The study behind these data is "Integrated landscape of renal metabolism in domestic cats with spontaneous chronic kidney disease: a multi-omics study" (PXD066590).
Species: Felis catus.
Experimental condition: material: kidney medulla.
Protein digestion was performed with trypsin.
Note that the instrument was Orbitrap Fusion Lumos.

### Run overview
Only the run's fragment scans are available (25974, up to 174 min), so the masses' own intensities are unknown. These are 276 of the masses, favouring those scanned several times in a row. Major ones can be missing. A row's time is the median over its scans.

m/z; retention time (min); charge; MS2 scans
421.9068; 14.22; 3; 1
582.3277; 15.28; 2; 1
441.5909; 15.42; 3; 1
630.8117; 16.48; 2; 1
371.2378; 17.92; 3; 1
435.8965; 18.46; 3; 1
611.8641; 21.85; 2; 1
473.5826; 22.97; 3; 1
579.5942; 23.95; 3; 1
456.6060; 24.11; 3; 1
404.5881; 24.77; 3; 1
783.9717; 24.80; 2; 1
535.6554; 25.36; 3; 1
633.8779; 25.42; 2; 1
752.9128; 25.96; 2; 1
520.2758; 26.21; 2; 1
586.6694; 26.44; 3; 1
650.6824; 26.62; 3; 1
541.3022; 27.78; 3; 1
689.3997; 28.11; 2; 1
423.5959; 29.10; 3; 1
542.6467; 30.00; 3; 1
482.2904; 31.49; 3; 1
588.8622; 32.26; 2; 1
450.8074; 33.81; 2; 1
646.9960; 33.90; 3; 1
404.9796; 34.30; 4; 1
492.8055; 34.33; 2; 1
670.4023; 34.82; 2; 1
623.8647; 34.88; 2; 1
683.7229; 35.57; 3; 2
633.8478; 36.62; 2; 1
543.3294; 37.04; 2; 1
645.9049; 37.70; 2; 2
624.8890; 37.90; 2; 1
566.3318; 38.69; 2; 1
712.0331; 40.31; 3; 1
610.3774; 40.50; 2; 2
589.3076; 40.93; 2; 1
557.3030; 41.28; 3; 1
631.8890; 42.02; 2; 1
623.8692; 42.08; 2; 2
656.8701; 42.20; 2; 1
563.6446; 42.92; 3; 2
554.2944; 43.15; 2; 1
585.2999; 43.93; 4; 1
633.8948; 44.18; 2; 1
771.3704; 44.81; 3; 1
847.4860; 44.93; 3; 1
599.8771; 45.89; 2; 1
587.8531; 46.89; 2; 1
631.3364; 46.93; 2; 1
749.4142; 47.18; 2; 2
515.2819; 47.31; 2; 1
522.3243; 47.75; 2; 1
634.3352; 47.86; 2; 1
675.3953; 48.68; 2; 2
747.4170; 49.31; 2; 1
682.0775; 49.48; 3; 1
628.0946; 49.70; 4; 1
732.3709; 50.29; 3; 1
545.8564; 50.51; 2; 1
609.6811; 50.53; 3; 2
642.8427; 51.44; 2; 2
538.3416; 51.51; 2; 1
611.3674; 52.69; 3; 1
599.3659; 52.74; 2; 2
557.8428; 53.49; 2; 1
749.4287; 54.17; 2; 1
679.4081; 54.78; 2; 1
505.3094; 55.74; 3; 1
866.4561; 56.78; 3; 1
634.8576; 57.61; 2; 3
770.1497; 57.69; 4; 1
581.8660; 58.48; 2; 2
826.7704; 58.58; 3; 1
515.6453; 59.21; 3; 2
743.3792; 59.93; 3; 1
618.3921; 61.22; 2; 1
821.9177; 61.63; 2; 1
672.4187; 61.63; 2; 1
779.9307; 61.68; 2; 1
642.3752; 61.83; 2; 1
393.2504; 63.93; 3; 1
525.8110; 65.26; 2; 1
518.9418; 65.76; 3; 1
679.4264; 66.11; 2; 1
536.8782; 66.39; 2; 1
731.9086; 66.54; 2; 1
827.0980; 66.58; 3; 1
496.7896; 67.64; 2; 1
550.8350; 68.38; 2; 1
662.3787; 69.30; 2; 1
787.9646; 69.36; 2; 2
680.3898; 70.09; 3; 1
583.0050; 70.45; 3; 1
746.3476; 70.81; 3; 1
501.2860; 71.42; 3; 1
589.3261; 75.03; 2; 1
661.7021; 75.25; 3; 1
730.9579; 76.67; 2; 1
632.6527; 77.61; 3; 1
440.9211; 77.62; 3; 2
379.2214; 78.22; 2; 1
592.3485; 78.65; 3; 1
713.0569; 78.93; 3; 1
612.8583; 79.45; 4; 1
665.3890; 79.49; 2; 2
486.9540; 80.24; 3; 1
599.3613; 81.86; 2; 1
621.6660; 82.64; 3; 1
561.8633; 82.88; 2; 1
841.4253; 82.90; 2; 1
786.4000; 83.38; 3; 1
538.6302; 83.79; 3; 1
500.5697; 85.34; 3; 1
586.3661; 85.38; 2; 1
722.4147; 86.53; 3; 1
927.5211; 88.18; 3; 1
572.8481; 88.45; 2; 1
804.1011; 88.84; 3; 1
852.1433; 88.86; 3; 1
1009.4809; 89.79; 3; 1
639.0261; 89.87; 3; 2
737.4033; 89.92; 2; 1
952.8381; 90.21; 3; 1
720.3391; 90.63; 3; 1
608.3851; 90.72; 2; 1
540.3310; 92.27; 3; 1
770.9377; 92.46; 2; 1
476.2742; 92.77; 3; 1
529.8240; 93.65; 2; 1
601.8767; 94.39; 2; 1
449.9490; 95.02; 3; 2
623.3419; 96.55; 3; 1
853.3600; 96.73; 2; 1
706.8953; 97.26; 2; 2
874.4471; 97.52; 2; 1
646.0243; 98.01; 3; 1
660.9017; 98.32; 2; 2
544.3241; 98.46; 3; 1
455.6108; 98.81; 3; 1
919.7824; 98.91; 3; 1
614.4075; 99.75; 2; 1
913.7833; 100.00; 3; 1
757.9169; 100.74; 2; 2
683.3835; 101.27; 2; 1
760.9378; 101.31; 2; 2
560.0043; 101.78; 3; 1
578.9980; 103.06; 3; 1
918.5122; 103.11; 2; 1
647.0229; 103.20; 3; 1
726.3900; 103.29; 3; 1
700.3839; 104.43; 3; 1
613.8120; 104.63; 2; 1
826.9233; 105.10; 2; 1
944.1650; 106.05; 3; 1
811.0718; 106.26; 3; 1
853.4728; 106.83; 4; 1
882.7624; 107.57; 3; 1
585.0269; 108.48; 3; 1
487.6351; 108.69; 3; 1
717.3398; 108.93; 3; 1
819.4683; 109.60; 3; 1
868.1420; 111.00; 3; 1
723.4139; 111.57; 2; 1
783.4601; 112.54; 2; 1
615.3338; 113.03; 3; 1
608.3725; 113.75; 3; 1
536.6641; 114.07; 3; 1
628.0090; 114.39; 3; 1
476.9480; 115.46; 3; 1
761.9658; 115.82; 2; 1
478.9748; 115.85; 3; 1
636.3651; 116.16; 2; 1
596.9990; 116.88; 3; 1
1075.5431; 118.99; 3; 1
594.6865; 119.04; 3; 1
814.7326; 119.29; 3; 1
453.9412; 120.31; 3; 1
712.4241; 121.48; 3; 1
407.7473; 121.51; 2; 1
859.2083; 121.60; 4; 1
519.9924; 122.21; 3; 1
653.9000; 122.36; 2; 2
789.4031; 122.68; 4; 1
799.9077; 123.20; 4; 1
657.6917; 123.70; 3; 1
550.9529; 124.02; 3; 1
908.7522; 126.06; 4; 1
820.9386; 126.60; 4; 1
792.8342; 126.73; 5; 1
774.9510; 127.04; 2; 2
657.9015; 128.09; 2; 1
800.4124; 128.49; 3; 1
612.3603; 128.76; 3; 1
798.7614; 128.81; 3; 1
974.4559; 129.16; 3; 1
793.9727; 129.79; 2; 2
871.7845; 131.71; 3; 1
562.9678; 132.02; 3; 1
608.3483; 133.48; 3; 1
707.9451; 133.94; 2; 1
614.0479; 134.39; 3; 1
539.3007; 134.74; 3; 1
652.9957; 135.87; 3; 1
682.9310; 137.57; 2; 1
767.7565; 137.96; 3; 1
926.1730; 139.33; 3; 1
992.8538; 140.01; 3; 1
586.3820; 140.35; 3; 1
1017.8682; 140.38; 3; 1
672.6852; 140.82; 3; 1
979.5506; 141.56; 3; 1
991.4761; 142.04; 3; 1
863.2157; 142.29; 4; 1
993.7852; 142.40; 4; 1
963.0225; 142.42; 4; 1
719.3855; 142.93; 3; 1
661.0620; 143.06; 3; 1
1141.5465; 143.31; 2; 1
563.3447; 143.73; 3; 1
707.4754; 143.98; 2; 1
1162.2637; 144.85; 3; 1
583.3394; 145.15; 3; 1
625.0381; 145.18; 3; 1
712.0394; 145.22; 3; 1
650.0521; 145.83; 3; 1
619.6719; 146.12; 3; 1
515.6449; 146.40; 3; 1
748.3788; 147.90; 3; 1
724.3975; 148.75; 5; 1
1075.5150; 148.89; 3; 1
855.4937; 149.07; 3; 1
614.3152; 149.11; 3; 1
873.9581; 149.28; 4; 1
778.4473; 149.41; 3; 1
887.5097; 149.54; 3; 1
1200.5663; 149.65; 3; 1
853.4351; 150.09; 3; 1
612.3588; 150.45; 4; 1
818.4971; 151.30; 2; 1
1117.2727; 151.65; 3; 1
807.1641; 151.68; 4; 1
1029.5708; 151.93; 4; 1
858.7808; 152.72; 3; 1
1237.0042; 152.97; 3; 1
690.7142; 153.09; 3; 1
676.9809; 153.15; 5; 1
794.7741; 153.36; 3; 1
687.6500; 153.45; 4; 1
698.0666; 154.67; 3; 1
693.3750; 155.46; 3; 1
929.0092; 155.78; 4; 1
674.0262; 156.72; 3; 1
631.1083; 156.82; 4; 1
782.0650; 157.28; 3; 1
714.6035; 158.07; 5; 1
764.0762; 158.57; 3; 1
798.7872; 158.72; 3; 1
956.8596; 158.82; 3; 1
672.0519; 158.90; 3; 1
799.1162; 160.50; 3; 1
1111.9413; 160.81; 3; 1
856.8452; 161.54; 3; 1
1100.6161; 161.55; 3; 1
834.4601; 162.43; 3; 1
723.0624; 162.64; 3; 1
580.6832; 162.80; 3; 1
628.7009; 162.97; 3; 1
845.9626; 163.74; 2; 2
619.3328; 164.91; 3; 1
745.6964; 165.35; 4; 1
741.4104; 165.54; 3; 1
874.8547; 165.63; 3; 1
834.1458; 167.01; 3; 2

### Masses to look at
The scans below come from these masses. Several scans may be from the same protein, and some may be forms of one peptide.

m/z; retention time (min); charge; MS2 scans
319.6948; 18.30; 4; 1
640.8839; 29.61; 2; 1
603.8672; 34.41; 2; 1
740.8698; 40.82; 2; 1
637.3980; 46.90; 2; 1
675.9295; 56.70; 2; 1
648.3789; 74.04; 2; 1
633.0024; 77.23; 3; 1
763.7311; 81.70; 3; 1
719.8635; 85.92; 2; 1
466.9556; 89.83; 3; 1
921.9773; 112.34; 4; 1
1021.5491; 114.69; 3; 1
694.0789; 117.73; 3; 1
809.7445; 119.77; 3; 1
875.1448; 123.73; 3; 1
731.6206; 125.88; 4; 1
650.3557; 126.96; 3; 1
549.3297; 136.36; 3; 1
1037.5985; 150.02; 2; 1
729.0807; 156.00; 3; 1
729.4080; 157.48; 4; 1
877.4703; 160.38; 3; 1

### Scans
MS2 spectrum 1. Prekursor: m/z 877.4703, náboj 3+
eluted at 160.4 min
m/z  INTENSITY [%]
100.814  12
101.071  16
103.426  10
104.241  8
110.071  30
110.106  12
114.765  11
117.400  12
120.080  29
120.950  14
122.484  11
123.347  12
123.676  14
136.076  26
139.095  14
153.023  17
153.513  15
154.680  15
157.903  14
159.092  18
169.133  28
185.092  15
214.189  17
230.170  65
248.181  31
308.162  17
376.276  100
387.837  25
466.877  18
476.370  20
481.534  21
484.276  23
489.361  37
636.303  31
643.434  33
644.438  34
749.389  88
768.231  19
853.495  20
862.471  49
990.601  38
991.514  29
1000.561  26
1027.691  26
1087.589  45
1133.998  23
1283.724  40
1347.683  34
Proposed peptide: (+229.16)-MGMSIIEQLDPVSFSNYLK(+229.16)
Confidence in the match: very strong, 99%
Could also be: n/a
Assignments:
- y1, 376.276
- y2, 489.361
- y5, 853.495
- y6, 1000.561
- y7, 1087.589
- y9, 1283.724
- b4, 636.303
- b5, 749.389
- b6, 862.471
- b7, 991.514
- b10, 1347.683
- internal IIEQ, 484.276
- imm(Q), 101.071
- imm(F), 120.080
- imm(Y), 136.076
- tag ion, 230.170

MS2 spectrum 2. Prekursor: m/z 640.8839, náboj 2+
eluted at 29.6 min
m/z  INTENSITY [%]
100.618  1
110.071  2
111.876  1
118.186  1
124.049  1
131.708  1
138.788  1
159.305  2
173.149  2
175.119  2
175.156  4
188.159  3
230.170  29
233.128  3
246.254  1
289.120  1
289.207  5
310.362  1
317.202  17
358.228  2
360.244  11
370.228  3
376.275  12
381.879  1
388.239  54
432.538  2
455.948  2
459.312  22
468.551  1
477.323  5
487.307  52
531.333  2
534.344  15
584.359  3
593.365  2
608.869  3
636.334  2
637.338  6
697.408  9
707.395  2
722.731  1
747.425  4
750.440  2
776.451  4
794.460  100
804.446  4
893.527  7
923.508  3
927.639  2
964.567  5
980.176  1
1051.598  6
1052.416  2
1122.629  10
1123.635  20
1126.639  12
Proposed peptide: (+229.16)-SAVPYGTK(+229.16)
Confidence in the match: very strong, 99%
Could also be: n/a
Assignments:
- y1, 376.275
- y2, 477.323
- y3, 534.344
- y4, 697.408
- y5, 794.460
- y6, 893.527
- y7, 964.567
- b1, 317.202
- b2, 388.239
- b3, 487.307
- b4, 584.359
- b5, 747.425
- b6, 804.446
- y5-H2O, 776.451
- b2-H2O, 370.228
- a1, 289.207
- a2, 360.244
- a3, 459.312
- tag ion, 230.170

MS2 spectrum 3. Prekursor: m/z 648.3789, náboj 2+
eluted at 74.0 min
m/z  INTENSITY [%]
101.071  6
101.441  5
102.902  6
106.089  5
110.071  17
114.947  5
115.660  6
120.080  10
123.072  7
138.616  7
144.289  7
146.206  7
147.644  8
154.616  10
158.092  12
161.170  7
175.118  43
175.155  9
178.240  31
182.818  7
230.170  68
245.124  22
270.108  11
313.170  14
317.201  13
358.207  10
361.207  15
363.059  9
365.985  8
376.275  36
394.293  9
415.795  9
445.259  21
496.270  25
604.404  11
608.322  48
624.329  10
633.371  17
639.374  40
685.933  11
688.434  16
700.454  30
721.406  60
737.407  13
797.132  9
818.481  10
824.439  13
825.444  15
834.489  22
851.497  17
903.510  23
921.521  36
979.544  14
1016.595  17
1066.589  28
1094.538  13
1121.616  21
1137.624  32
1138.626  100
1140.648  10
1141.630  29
Proposed peptide: (+229.16)-SQYILSISR
Confidence in the match: very strong, 99%
Could also be: n/a
Assignments:
- y1, 175.118
- y6, 688.434
- y7, 851.497
- b1, 317.201
- b2, 445.259
- b3, 608.322
- b4, 721.406
- b5, 834.489
- b6, 921.521
- y1-NH3, 158.092
- y2-NH3, 245.124
- y3-NH3, 358.207
- b6-H2O, 903.510
- b7-H2O, 1016.595
- parent-H2O^2, 639.374
- imm(Q), 101.071
- tag ion, 230.170
Likely co-fragmented peptide: (+229.16)-EHQISPGDFPNLK(+229.16) (3+, m/z 647.36): y1 376.275, b2 496.270, b3 624.329, y4 700.454, b4 737.407, b5 824.439

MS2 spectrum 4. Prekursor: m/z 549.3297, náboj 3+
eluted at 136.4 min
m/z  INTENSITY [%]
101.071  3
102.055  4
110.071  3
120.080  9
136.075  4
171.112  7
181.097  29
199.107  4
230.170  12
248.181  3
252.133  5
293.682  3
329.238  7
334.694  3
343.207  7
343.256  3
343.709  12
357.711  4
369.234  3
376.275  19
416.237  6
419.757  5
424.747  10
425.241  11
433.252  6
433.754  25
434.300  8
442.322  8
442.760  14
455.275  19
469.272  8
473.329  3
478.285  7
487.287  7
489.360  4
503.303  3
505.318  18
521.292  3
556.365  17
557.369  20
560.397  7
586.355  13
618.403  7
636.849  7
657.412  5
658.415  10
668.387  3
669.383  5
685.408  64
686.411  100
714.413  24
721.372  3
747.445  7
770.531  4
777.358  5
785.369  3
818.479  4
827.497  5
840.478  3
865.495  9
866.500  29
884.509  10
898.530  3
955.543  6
Proposed peptide: (+229.16)-WAVQLAELEK(+229.16) as its M+1 isotope
Confidence in the match: very strong, 99%
Could also be: n/a
Assignments:
- y1, 376.275
- y2, 505.318
- y3, 618.403
- y4, 747.445
- y5, 818.479
- b2, 487.287
- b3, 586.355
- b4, 714.413
- b5, 827.497
- b6, 898.530
- b2-H2O, 469.272
- imm(Q), 101.071
- imm(E), 102.055
- tag ion, 230.170

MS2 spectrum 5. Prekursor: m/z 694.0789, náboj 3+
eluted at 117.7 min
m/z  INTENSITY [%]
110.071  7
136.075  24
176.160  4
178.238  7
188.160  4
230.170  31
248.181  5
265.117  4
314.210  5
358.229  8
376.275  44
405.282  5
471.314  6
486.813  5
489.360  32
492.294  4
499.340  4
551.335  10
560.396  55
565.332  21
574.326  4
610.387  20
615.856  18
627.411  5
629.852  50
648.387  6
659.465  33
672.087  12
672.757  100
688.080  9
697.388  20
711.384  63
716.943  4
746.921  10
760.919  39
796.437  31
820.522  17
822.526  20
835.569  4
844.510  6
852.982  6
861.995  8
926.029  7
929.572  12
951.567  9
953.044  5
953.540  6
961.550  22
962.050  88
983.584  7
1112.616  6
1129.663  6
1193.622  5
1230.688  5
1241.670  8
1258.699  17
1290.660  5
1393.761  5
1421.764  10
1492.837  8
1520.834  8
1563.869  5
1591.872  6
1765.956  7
Proposed peptide: (+229.16)-QLRPLYEEYVALK(+229.16)
Confidence in the match: very strong, 99%
Could also be: n/a
Assignments:
- y1, 376.275
- y2, 489.360
- y3, 560.396
- y4, 659.465
- y5, 822.526
- y6, 951.567
- y12^2, 861.995
- b1, 358.229
- b2, 471.314
- b3, 627.411
- b3^2, 314.210
- b7, 1129.663
- b7^2, 565.332
- b8, 1258.699
- b8^2, 629.852
- b9, 1421.764
- b9^2, 711.384
- b10, 1520.834
- b10^2, 760.919
- b11, 1591.872
- b11^2, 796.437
- b12^2, 852.982
- b3-NH3, 610.387
- b5-NH3, 820.522
- b6-NH3, 983.584
- b6-NH3^2, 492.294
- b8-NH3, 1241.670
- a9, 1393.761
- a10, 1492.837
- a11, 1563.869
- parent-H2O^3, 688.080
- imm(Y), 136.075
- tag ion, 230.170

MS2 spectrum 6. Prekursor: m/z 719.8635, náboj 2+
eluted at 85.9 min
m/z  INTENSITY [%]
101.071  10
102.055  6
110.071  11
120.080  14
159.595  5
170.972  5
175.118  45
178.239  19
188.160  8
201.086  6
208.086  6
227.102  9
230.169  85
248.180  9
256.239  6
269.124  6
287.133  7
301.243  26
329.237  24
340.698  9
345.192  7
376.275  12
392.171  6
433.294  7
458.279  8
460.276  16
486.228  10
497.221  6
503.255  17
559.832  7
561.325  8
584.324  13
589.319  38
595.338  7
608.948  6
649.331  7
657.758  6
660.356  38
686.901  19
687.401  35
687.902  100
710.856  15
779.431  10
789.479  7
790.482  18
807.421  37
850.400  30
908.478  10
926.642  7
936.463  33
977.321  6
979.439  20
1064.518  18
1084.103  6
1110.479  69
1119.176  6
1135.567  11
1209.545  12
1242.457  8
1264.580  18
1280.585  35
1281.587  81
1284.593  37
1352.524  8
Proposed peptide: (+229.16)-VMEAFEQAER
Confidence in the match: very strong, 99%
Could also be: n/a
Assignments:
- y1, 175.118
- y4, 503.255
- y7, 850.400
- y8, 979.439
- y9, 1110.479
- b1, 329.237
- b2, 460.276
- b3, 589.319
- b4, 660.356
- b5, 807.421
- b6, 936.463
- b7, 1064.518
- b8, 1135.567
- y2-NH3, 287.133
- y4-NH3, 486.228
- a1, 301.243
- a3, 561.325
- a5, 779.431
- parent-H2O^2, 710.856
- imm(Q), 101.071
- imm(E), 102.055
- imm(F), 120.080
- tag ion, 230.169

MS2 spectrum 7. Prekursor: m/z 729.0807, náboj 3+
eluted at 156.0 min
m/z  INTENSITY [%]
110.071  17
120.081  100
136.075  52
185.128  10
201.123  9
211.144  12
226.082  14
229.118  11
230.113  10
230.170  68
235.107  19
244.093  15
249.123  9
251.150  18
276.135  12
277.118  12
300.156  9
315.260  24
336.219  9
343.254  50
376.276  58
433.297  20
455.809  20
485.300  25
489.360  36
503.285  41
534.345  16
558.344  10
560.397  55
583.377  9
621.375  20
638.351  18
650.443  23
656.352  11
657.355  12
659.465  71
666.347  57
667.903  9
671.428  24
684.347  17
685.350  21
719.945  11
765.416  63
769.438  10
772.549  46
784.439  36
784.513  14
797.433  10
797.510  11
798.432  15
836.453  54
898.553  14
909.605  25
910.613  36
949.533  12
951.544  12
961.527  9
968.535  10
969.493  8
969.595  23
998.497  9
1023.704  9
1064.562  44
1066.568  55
Proposed peptide: (+229.16)-LNTILNAMSTIYSTGK(+229.16)
Confidence in the match: very strong, 99%
Could also be: n/a
Assignments:
- y1, 376.276
- y2, 433.297
- y3, 534.345
- y4, 621.375
- y5, 784.439
- b1, 343.254
- b3, 558.344
- b4, 671.428
- b5, 784.513
- b6, 898.553
- b7, 969.595
- a1, 315.260
- imm(Y), 136.075
- tag ion, 230.170

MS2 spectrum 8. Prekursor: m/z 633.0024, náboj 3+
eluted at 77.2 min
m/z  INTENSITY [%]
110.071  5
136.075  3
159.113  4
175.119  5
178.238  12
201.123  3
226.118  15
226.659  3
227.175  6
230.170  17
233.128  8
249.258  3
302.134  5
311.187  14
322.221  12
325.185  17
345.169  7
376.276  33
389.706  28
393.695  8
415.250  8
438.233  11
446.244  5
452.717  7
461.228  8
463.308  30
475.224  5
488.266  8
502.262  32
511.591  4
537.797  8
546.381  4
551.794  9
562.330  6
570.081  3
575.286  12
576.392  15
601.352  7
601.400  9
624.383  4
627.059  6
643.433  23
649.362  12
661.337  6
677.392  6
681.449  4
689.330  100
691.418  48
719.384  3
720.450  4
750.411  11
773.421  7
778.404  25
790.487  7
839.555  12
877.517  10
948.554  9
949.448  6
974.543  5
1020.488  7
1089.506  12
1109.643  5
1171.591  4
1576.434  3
Proposed peptide: (+229.16)-SEENPYASVDLSK(+229.16)
Confidence in the match: very strong, 99%
Could also be: n/a
Assignments:
- y1, 376.276
- y2, 463.308
- y3, 576.392
- y4, 691.418
- y5, 790.487
- y6, 877.517
- y7, 948.554
- b2, 446.244
- b3, 575.286
- b4, 689.330
- b6, 949.448
- b7, 1020.488
- b8-H2O, 1089.506
- a4, 661.337
- internal LS, 201.123
- internal SVD, 302.134
- imm(Y), 136.075
- tag ion, 230.170

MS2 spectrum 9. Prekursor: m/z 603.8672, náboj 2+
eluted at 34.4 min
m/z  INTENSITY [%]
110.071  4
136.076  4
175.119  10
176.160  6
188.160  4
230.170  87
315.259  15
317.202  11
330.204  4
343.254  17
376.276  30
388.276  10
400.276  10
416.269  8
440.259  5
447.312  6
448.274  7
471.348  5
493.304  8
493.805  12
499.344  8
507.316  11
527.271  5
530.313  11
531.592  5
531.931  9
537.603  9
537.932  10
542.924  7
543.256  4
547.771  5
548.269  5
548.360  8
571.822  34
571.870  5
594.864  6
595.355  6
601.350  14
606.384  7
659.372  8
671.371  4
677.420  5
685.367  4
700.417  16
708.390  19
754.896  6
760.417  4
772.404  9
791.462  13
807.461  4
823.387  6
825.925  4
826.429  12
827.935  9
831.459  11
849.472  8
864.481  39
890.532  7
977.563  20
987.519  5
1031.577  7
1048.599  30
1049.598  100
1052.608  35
Proposed peptide: (+229.16)-IGVC(+57.02)TAK(+229.16)
Confidence in the match: very strong, 99%
Could also be: n/a
Assignments:
- y1, 376.276
- y2, 447.312
- y3, 548.360
- y4, 708.390
- y5, 807.461
- y6, 864.481
- b1, 343.254
- b2, 400.276
- b3, 499.344
- b4, 659.372
- b5, 760.417
- b6, 831.459
- a1, 315.259
- a3, 471.348
- parent-H2O^2, 594.864
- parent-NH3^2, 595.355
- tag ion, 230.170

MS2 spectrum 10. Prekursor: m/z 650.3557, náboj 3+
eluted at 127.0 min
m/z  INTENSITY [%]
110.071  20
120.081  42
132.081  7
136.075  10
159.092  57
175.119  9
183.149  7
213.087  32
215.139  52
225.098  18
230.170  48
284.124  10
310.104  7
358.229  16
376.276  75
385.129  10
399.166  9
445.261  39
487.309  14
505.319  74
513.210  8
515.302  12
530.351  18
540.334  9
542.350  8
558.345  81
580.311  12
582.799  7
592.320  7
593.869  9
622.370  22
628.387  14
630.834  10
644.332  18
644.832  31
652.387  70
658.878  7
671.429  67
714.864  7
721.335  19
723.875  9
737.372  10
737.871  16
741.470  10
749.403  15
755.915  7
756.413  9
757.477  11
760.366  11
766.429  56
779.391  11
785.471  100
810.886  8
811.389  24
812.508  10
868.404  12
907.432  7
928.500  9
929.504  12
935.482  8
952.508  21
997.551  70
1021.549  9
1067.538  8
Proposed peptide: (+229.16)-QSIINPDWNFEK(+229.16)
Confidence in the match: very strong, 99%
Could also be: n/a
Assignments:
- y1, 376.276
- y2, 505.319
- y3, 652.387
- y4, 766.429
- y5, 952.508
- y6, 1067.538
- y7^2, 582.799
- b1, 358.229
- b2, 445.261
- b3, 558.345
- b4, 671.429
- b5, 785.471
- b7, 997.551
- y2-H2O, 487.309
- y4-NH3, 749.403
- y5-NH3, 935.482
- b3-H2O, 540.334
- a3, 530.351
- a5, 757.477
- internal PD, 213.087
- internal PDW, 399.166
- internal NPDW, 513.210
- imm(F), 120.081
- imm(W), 159.092
- tag ion, 230.170

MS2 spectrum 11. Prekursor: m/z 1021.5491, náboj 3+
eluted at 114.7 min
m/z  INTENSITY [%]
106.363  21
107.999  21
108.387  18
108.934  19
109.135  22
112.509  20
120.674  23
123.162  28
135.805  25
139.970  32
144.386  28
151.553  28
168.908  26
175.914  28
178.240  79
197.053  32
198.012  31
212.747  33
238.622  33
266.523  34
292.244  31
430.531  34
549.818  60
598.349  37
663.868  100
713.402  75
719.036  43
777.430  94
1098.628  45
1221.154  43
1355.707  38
Proposed peptide: (+229.16)-GNK(+229.16)EPNPMVQLSIQDMTQESK(+229.16) as its M+1 isotope
Confidence in the match: moderate, 75%
Could also be: n/a
Assignments:
- b6, 1098.628
- b6^2, 549.818
- b7^2, 598.349
- b8^2, 663.868
- b9^2, 713.402
- b10^2, 777.430

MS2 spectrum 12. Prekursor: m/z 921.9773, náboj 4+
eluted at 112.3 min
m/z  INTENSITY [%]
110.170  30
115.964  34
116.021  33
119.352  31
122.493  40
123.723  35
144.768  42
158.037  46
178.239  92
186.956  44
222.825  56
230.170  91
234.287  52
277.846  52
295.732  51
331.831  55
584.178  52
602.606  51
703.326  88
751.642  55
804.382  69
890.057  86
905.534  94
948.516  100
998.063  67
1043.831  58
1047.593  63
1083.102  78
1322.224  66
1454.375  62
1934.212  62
Proposed peptide: (+229.16)-C(+57.02)PTDELSLTNC(+57.02)AVVNEK(+229.16)DFQPGQHVIVR
Confidence in the match: weak, 60%
Could also be: n/a
Assignments:
- y8, 905.534
- y14^2, 948.516
- y15^2, 998.063
- y16^2, 1047.593
- y17^2, 1083.102
- b4, 703.326
- tag ion, 230.170

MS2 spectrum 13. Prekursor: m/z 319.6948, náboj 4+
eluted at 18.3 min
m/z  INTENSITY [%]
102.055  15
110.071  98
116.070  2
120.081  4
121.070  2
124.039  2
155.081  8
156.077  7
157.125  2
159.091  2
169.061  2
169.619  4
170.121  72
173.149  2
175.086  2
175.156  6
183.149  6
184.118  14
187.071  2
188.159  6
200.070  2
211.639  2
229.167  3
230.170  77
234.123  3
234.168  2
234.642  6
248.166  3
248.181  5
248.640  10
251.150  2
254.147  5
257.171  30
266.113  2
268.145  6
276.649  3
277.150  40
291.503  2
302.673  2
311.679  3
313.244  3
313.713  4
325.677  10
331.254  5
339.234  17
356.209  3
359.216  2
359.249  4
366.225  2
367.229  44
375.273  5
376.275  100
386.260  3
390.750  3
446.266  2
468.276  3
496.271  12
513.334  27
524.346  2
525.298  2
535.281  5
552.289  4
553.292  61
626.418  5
Proposed peptide: (+229.16)-HEGPLHK(+229.16)
Confidence in the match: very strong, 99%
Could also be: n/a
Assignments:
- y1, 376.275
- y2, 513.334
- y2^2, 257.171
- y3, 626.418
- y3^2, 313.713
- y5^2, 390.750
- b1, 367.229
- b1^2, 184.118
- b2, 496.271
- b2^2, 248.640
- b3, 553.292
- b3^2, 277.150
- b4^2, 325.677
- y1-NH3, 359.249
- y6-H2O^2, 446.266
- b3-H2O, 535.281
- b3-H2O^2, 268.145
- a1, 339.234
- a2, 468.276
- a3, 525.298
- internal GP, 155.081
- internal EG-H2O, 169.061
- internal EG, 187.071
- internal LH, 251.150
- imm(E), 102.055
- imm(H), 110.071
- tag ion, 230.170

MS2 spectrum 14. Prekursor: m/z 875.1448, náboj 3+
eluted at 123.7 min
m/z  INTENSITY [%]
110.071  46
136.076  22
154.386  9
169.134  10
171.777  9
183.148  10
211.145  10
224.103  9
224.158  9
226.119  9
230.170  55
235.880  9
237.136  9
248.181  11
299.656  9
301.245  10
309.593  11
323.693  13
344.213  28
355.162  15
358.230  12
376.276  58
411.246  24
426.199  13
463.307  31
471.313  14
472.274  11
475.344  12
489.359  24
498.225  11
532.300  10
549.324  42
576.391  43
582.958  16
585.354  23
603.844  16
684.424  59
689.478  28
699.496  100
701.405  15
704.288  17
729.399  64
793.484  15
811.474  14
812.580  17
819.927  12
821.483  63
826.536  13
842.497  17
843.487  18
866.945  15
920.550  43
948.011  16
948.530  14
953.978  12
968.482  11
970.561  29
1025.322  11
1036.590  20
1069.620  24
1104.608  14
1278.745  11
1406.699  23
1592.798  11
Proposed peptide: (+229.16)-QLEEPPLISC(+57.02)AGSADHLLSK(+229.16)
Confidence in the match: strong, 90%
Could also be: n/a
Assignments:
- y1, 376.276
- y2, 463.307
- y3, 576.391
- y4, 689.478
- y5, 826.536
- y16^2, 948.011
- b1, 358.230
- b2, 471.313
- b4, 729.399
- b7, 1036.590
- a4, 701.405
- imm(H), 110.071
- tag ion, 230.170

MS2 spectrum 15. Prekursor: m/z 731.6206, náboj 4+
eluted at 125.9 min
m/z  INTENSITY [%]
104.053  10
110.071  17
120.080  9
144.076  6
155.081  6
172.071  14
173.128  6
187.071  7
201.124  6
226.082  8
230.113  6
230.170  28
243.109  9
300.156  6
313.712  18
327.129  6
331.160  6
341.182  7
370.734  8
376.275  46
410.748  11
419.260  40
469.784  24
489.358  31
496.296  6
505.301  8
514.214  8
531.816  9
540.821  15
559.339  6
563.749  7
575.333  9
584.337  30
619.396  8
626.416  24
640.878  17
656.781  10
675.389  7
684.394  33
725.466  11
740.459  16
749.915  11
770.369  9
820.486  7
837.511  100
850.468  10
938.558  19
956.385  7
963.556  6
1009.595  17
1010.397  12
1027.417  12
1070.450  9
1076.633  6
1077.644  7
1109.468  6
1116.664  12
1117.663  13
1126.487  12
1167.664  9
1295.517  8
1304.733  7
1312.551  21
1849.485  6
Proposed peptide: NGANEGFHEAVGEIMSLSAATPNHLK(+229.16)
Confidence in the match: very strong, 99%
Could also be: n/a
Assignments:
- y1, 376.275
- y2, 489.358
- y3, 626.416
- y3^2, 313.712
- y4, 740.459
- y4^2, 370.734
- y5, 837.511
- y5^2, 419.260
- y6, 938.558
- y6^2, 469.784
- y7, 1009.595
- y7^2, 505.301
- y8^2, 540.821
- y9, 1167.664
- y9^2, 584.337
- y10^2, 640.878
- y11^2, 684.394
- y12^2, 749.915
- b2, 172.071
- b3, 243.109
- b9, 956.385
- b10, 1027.417
- b10^2, 514.214
- b11, 1126.487
- b11^2, 563.749
- b13, 1312.551
- b13^2, 656.781
- y5-NH3, 820.486
- y5-NH3^2, 410.748
- y7-H2O^2, 496.296
- y8-H2O^2, 531.816
- y9-H2O^2, 575.333
- y11-H2O^2, 675.389
- b3-NH3, 226.082
- b10-NH3, 1010.397
- b11-NH3, 1109.468
- b13-NH3, 1295.517
- a2, 144.076
- internal SL-CO, 173.128
- internal EG, 187.071
- internal SL, 201.124
- internal SAA, 230.113
- internal EAV, 300.156
- internal SAAT, 331.160
- internal AATP, 341.182
- imm(M), 104.053
- imm(H), 110.071
- imm(F), 120.080
- tag ion, 230.170

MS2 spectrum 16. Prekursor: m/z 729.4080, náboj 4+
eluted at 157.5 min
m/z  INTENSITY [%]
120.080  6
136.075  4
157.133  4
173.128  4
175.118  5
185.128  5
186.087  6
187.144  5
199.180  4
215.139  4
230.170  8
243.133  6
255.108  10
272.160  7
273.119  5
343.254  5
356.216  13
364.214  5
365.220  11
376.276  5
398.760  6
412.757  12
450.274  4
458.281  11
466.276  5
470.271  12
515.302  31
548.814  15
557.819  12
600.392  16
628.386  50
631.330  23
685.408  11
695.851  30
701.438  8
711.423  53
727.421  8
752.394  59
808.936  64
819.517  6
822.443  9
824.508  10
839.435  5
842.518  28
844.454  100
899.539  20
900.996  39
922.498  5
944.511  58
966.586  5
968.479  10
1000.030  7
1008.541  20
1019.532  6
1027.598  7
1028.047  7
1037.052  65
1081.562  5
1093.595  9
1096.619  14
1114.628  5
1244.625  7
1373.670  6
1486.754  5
Proposed peptide: (+229.16)-IDGITIGQSLAIIEYLEETRPTPR
Confidence in the match: very strong, 99%
Could also be: n/a
Assignments:
- y1, 175.118
- y4, 470.271
- y6, 727.421
- y6^2, 364.214
- y10^2, 631.330
- y11^2, 695.851
- y12^2, 752.394
- y13^2, 808.936
- y14^2, 844.454
- y15^2, 900.996
- y16^2, 944.511
- y17^2, 1008.541
- y18^2, 1037.052
- y19^2, 1093.595
- b1, 343.254
- b2, 458.281
- b3, 515.302
- b4, 628.386
- b6, 842.518
- b7, 899.539
- b8, 1027.598
- b9, 1114.628
- y7-NH3, 839.435
- y8-NH3, 968.479
- y9-NH3, 1081.562
- y10-NH3, 1244.625
- y11-NH3, 1373.670
- y12-NH3, 1486.754
- y17-NH3^2, 1000.030
- y18-H2O^2, 1028.047
- b5-H2O, 711.423
- b6-H2O, 824.508
- b9-H2O, 1096.619
- a4, 600.392
- internal LA-CO, 157.133
- internal LA, 185.128
- internal GQ, 186.087
- internal IT-CO, 187.144
- internal IT, 215.139
- internal IE, 243.133
- internal GQS-H2O, 255.108
- internal GIT, 272.160
- internal GQS, 273.119
- internal IIE, 356.216
- imm(Y), 136.075
- tag ion, 230.170

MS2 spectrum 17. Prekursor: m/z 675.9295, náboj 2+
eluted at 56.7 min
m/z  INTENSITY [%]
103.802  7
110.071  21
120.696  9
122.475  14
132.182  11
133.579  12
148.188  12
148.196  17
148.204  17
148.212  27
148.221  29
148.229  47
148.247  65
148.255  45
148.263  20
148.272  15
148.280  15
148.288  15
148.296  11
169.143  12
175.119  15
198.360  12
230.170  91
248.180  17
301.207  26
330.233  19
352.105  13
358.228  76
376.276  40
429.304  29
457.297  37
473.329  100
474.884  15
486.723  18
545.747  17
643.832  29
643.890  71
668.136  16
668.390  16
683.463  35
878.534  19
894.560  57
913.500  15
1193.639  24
Proposed peptide: (+229.16)-QVPNPLPK(+229.16)
Confidence in the match: very strong, 98%
Could also be: n/a
Assignments:
- y1, 376.276
- y2, 473.329
- y4, 683.463
- y6, 894.560
- b1, 358.228
- b2, 457.297
- b4, 668.390
- b6, 878.534
- a1, 330.233
- a2, 429.304
- tag ion, 230.170

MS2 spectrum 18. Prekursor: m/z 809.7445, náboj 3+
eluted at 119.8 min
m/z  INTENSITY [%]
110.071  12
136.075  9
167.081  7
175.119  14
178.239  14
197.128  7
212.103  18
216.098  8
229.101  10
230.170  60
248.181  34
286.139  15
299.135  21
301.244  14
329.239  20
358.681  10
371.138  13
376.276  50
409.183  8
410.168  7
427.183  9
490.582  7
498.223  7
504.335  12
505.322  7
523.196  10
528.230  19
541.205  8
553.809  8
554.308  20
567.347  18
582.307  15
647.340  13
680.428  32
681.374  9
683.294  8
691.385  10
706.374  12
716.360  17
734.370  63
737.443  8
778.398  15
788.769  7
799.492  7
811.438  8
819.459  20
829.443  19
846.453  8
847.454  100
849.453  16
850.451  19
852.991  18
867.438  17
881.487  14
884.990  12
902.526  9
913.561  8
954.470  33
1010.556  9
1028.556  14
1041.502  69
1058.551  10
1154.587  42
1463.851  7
Proposed peptide: (+229.16)-VC(+57.02)GTSLPNSQLSSGEVMYLR
Confidence in the match: very strong, 99%
Could also be: n/a
Assignments:
- y1, 175.119
- y4, 582.307
- y5, 681.374
- y7, 867.438
- y8, 954.470
- y9, 1041.502
- y10, 1154.587
- b1, 329.239
- b4, 647.340
- b5, 734.370
- b6, 847.454
- b8, 1058.551
- b5-H2O, 716.360
- b6-H2O, 829.443
- a1, 301.244
- a5, 706.374
- a6, 819.459
- internal PN, 212.103
- internal SQ, 216.098
- internal GEV, 286.139
- internal PNS, 299.135
- imm(Y), 136.075
- tag ion, 230.170

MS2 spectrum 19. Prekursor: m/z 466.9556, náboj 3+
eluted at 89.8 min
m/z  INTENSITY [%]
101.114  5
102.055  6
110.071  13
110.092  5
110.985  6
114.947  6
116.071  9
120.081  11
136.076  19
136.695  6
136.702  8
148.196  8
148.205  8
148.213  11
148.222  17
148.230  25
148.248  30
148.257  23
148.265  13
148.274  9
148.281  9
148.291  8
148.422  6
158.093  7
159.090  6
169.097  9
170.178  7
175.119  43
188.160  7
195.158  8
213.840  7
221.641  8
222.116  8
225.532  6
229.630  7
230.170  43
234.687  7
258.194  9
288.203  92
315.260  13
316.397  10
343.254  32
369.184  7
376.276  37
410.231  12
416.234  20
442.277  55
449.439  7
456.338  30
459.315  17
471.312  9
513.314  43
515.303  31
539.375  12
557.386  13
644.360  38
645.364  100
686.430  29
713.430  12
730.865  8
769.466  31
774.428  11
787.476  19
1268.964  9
Proposed peptide: (+229.16)-LLTETVAPAVR
Confidence in the match: very strong, 99%
Could also be: n/a
Assignments:
- y1, 175.119
- y4, 442.277
- y4^2, 221.641
- y5, 513.314
- y7, 713.430
- b1, 343.254
- b2, 456.338
- b3, 557.386
- b4, 686.430
- b5, 787.476
- y1-NH3, 158.093
- b3-H2O, 539.375
- b5-H2O, 769.466
- a1, 315.260
- imm(E), 102.055
- tag ion, 230.170

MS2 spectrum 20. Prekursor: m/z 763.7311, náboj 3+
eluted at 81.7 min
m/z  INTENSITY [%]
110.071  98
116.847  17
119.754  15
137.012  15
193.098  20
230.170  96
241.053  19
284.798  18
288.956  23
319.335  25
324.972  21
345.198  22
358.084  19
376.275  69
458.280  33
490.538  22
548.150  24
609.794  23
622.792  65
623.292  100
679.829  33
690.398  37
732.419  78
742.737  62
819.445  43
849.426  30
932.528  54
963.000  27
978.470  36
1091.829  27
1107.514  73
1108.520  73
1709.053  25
Proposed peptide: (+229.16)-NYVNEEEHILEAENK(+229.16)
Confidence in the match: very strong, 99%
Could also be: n/a
Assignments:
- y1, 376.275
- y4, 690.398
- y5, 819.445
- y6, 932.528
- b5, 849.426
- b6, 978.470
- b7, 1107.514
- b8^2, 622.792
- imm(H), 110.071
- tag ion, 230.170
- b7 iso1, 1108.520

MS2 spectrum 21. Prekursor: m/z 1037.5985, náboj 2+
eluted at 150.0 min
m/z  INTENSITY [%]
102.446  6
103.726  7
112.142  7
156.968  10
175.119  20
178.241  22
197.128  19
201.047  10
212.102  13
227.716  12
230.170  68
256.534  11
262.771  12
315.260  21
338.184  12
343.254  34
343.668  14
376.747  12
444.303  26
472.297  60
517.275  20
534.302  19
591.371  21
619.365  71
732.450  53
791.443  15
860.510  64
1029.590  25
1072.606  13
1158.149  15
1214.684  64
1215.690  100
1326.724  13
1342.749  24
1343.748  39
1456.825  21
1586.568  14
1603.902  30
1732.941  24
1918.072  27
Proposed peptide: (+229.16)-LEFIQPNVISGIPVYR
Confidence in the match: very strong, 99%
Could also be: n/a
Assignments:
- y1, 175.119
- y2, 338.184
- y4, 534.302
- y7, 791.443
- y11, 1214.684
- y12, 1342.749
- b1, 343.254
- b2, 472.297
- b3, 619.365
- b4, 732.450
- b5, 860.510
- y4-NH3, 517.275
- a1, 315.260
- a2, 444.303
- a3, 591.371
- internal PV, 197.128
- internal PN, 212.102
- tag ion, 230.170
- y12 iso1, 1343.748

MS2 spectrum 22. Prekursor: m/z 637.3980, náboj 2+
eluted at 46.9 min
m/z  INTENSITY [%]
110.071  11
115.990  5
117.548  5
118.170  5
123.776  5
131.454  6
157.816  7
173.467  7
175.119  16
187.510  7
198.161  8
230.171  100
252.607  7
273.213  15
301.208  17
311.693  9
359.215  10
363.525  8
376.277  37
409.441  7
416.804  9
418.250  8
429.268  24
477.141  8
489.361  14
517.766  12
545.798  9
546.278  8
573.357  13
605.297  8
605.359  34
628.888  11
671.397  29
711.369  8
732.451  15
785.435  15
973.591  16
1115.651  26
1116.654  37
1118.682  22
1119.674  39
Proposed peptide: (+229.16)-AQLENLK(+229.16)
Confidence in the match: very strong, 99%
Could also be: n/a
Assignments:
- y1, 376.277
- y2, 489.361
- y4, 732.451
- y6, 973.591
- b1, 301.208
- b2, 429.268
- b4, 671.397
- b5, 785.435
- a1, 273.213
- parent-NH3^2, 628.888
- tag ion, 230.171

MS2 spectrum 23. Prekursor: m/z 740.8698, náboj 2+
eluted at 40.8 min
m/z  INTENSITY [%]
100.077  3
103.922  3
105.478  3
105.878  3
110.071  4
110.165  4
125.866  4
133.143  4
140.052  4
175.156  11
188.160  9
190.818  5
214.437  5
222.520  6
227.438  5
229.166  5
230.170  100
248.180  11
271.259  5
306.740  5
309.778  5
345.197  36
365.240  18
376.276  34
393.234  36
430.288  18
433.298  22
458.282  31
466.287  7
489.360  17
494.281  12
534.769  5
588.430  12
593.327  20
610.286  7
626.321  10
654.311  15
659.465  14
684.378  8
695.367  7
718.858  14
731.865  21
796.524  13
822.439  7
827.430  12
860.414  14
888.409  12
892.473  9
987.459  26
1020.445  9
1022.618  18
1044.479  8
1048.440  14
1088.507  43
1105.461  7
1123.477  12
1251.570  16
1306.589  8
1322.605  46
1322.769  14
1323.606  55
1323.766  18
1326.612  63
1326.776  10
Proposed peptide: (+229.16)-YTC(+57.02)SFC(+57.02)GK(+229.16)
Confidence in the match: very strong, 99%
Could also be: n/a
Assignments:
- y1, 376.276
- y2, 433.298
- y3, 593.327
- y5, 827.430
- y6, 987.459
- y7, 1088.507
- b1, 393.234
- b2, 494.281
- b3, 654.311
- b5, 888.409
- b6, 1048.440
- b7, 1105.461
- a1, 365.240
- a2, 466.287
- a3, 626.321
- a5, 860.414
- a6, 1020.445
- parent-H2O^2, 731.865
- tag ion, 230.170

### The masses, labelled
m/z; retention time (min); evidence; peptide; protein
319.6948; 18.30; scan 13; (+229.16)-HEGPLHK(+229.16); ACE2
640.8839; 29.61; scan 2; (+229.16)-SAVPYGTK(+229.16); KMO
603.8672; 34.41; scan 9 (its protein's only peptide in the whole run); (+229.16)-IGVC(+57.02)TAK(+229.16); CCN2 (rests on one peptide)
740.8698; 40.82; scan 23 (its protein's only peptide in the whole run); (+229.16)-YTC(+57.02)SFC(+57.02)GK(+229.16); Ribosomal protein L37a (A0ABI7YS28) (rests on one peptide)
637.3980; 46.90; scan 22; (+229.16)-AQLENLK(+229.16); HIP1
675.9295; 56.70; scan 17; (+229.16)-QVPNPLPK(+229.16); HIP1
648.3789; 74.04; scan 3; (+229.16)-SQYILSISR; KMO
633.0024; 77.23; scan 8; (+229.16)-SEENPYASVDLSK(+229.16); ACE2
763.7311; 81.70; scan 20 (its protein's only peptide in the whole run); (+229.16)-NYVNEEEHILEAENK(+229.16); DUS4L (rests on one peptide)
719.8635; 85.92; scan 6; (+229.16)-VMEAFEQAER; TMEM91
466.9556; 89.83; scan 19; (+229.16)-LLTETVAPAVR; ESYT1
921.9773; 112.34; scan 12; (+229.16)-C(+57.02)PTDELSLTNC(+57.02)AVVNEK(+229.16)DFQPGQHVIVR (uncertain); NSF, if the peptide is right
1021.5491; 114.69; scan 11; (+229.16)-GNK(+229.16)EPNPMVQLSIQDMTQESK(+229.16) as its M+1 isotope (uncertain); ESYT1, if the peptide is right
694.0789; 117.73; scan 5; (+229.16)-QLRPLYEEYVALK(+229.16); ACE2
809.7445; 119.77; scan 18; (+229.16)-VC(+57.02)GTSLPNSQLSSGEVMYLR; CUBN
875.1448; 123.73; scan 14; (+229.16)-QLEEPPLISC(+57.02)AGSADHLLSK(+229.16); HIP1
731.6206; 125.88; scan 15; NGANEGFHEAVGEIMSLSAATPNHLK(+229.16); ACE2
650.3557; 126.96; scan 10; (+229.16)-QSIINPDWNFEK(+229.16); NSF
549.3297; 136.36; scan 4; (+229.16)-WAVQLAELEK(+229.16) as its M+1 isotope; HIP1
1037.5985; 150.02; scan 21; (+229.16)-LEFIQPNVISGIPVYR; TMEM91
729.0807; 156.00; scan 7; (+229.16)-LNTILNAMSTIYSTGK(+229.16); ACE2
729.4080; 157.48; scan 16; (+229.16)-IDGITIGQSLAIIEYLEETRPTPR; GSTZ1
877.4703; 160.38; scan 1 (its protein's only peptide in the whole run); (+229.16)-MGMSIIEQLDPVSFSNYLK(+229.16); MEMO1 (rests on one peptide)

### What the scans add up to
- Scans 2 and 3: 2 peptides of Kynurenine 3-monooxygenase (KMO, A0ABI7WF44). These scans cover residues 95-111 of its 477 residues.
- Scans 4, 14, 17 and 22: 4 peptides of Huntingtin interacting protein 1 (HIP1, A0ABI7WAI4). These scans cover residues 10-17, 389-395, 566-575 and 641-660 of its 1036 residues.
- Scans 5, 7, 8, 13 and 15: 5 peptides of Angiotensin-converting enzyme 2 (ACE2, Q56H28). These scans cover residues 116-131, 175-187, 394-419, 535-541 and 776-788 of its 805 residues.
- Scans 6 and 21: 2 peptides of 2-oxoisovalerate dehydrogenase subunit alpha (TMEM91, A0ABI7XAC1). These scans cover residues 164-179 and 489-498 of its 544 residues.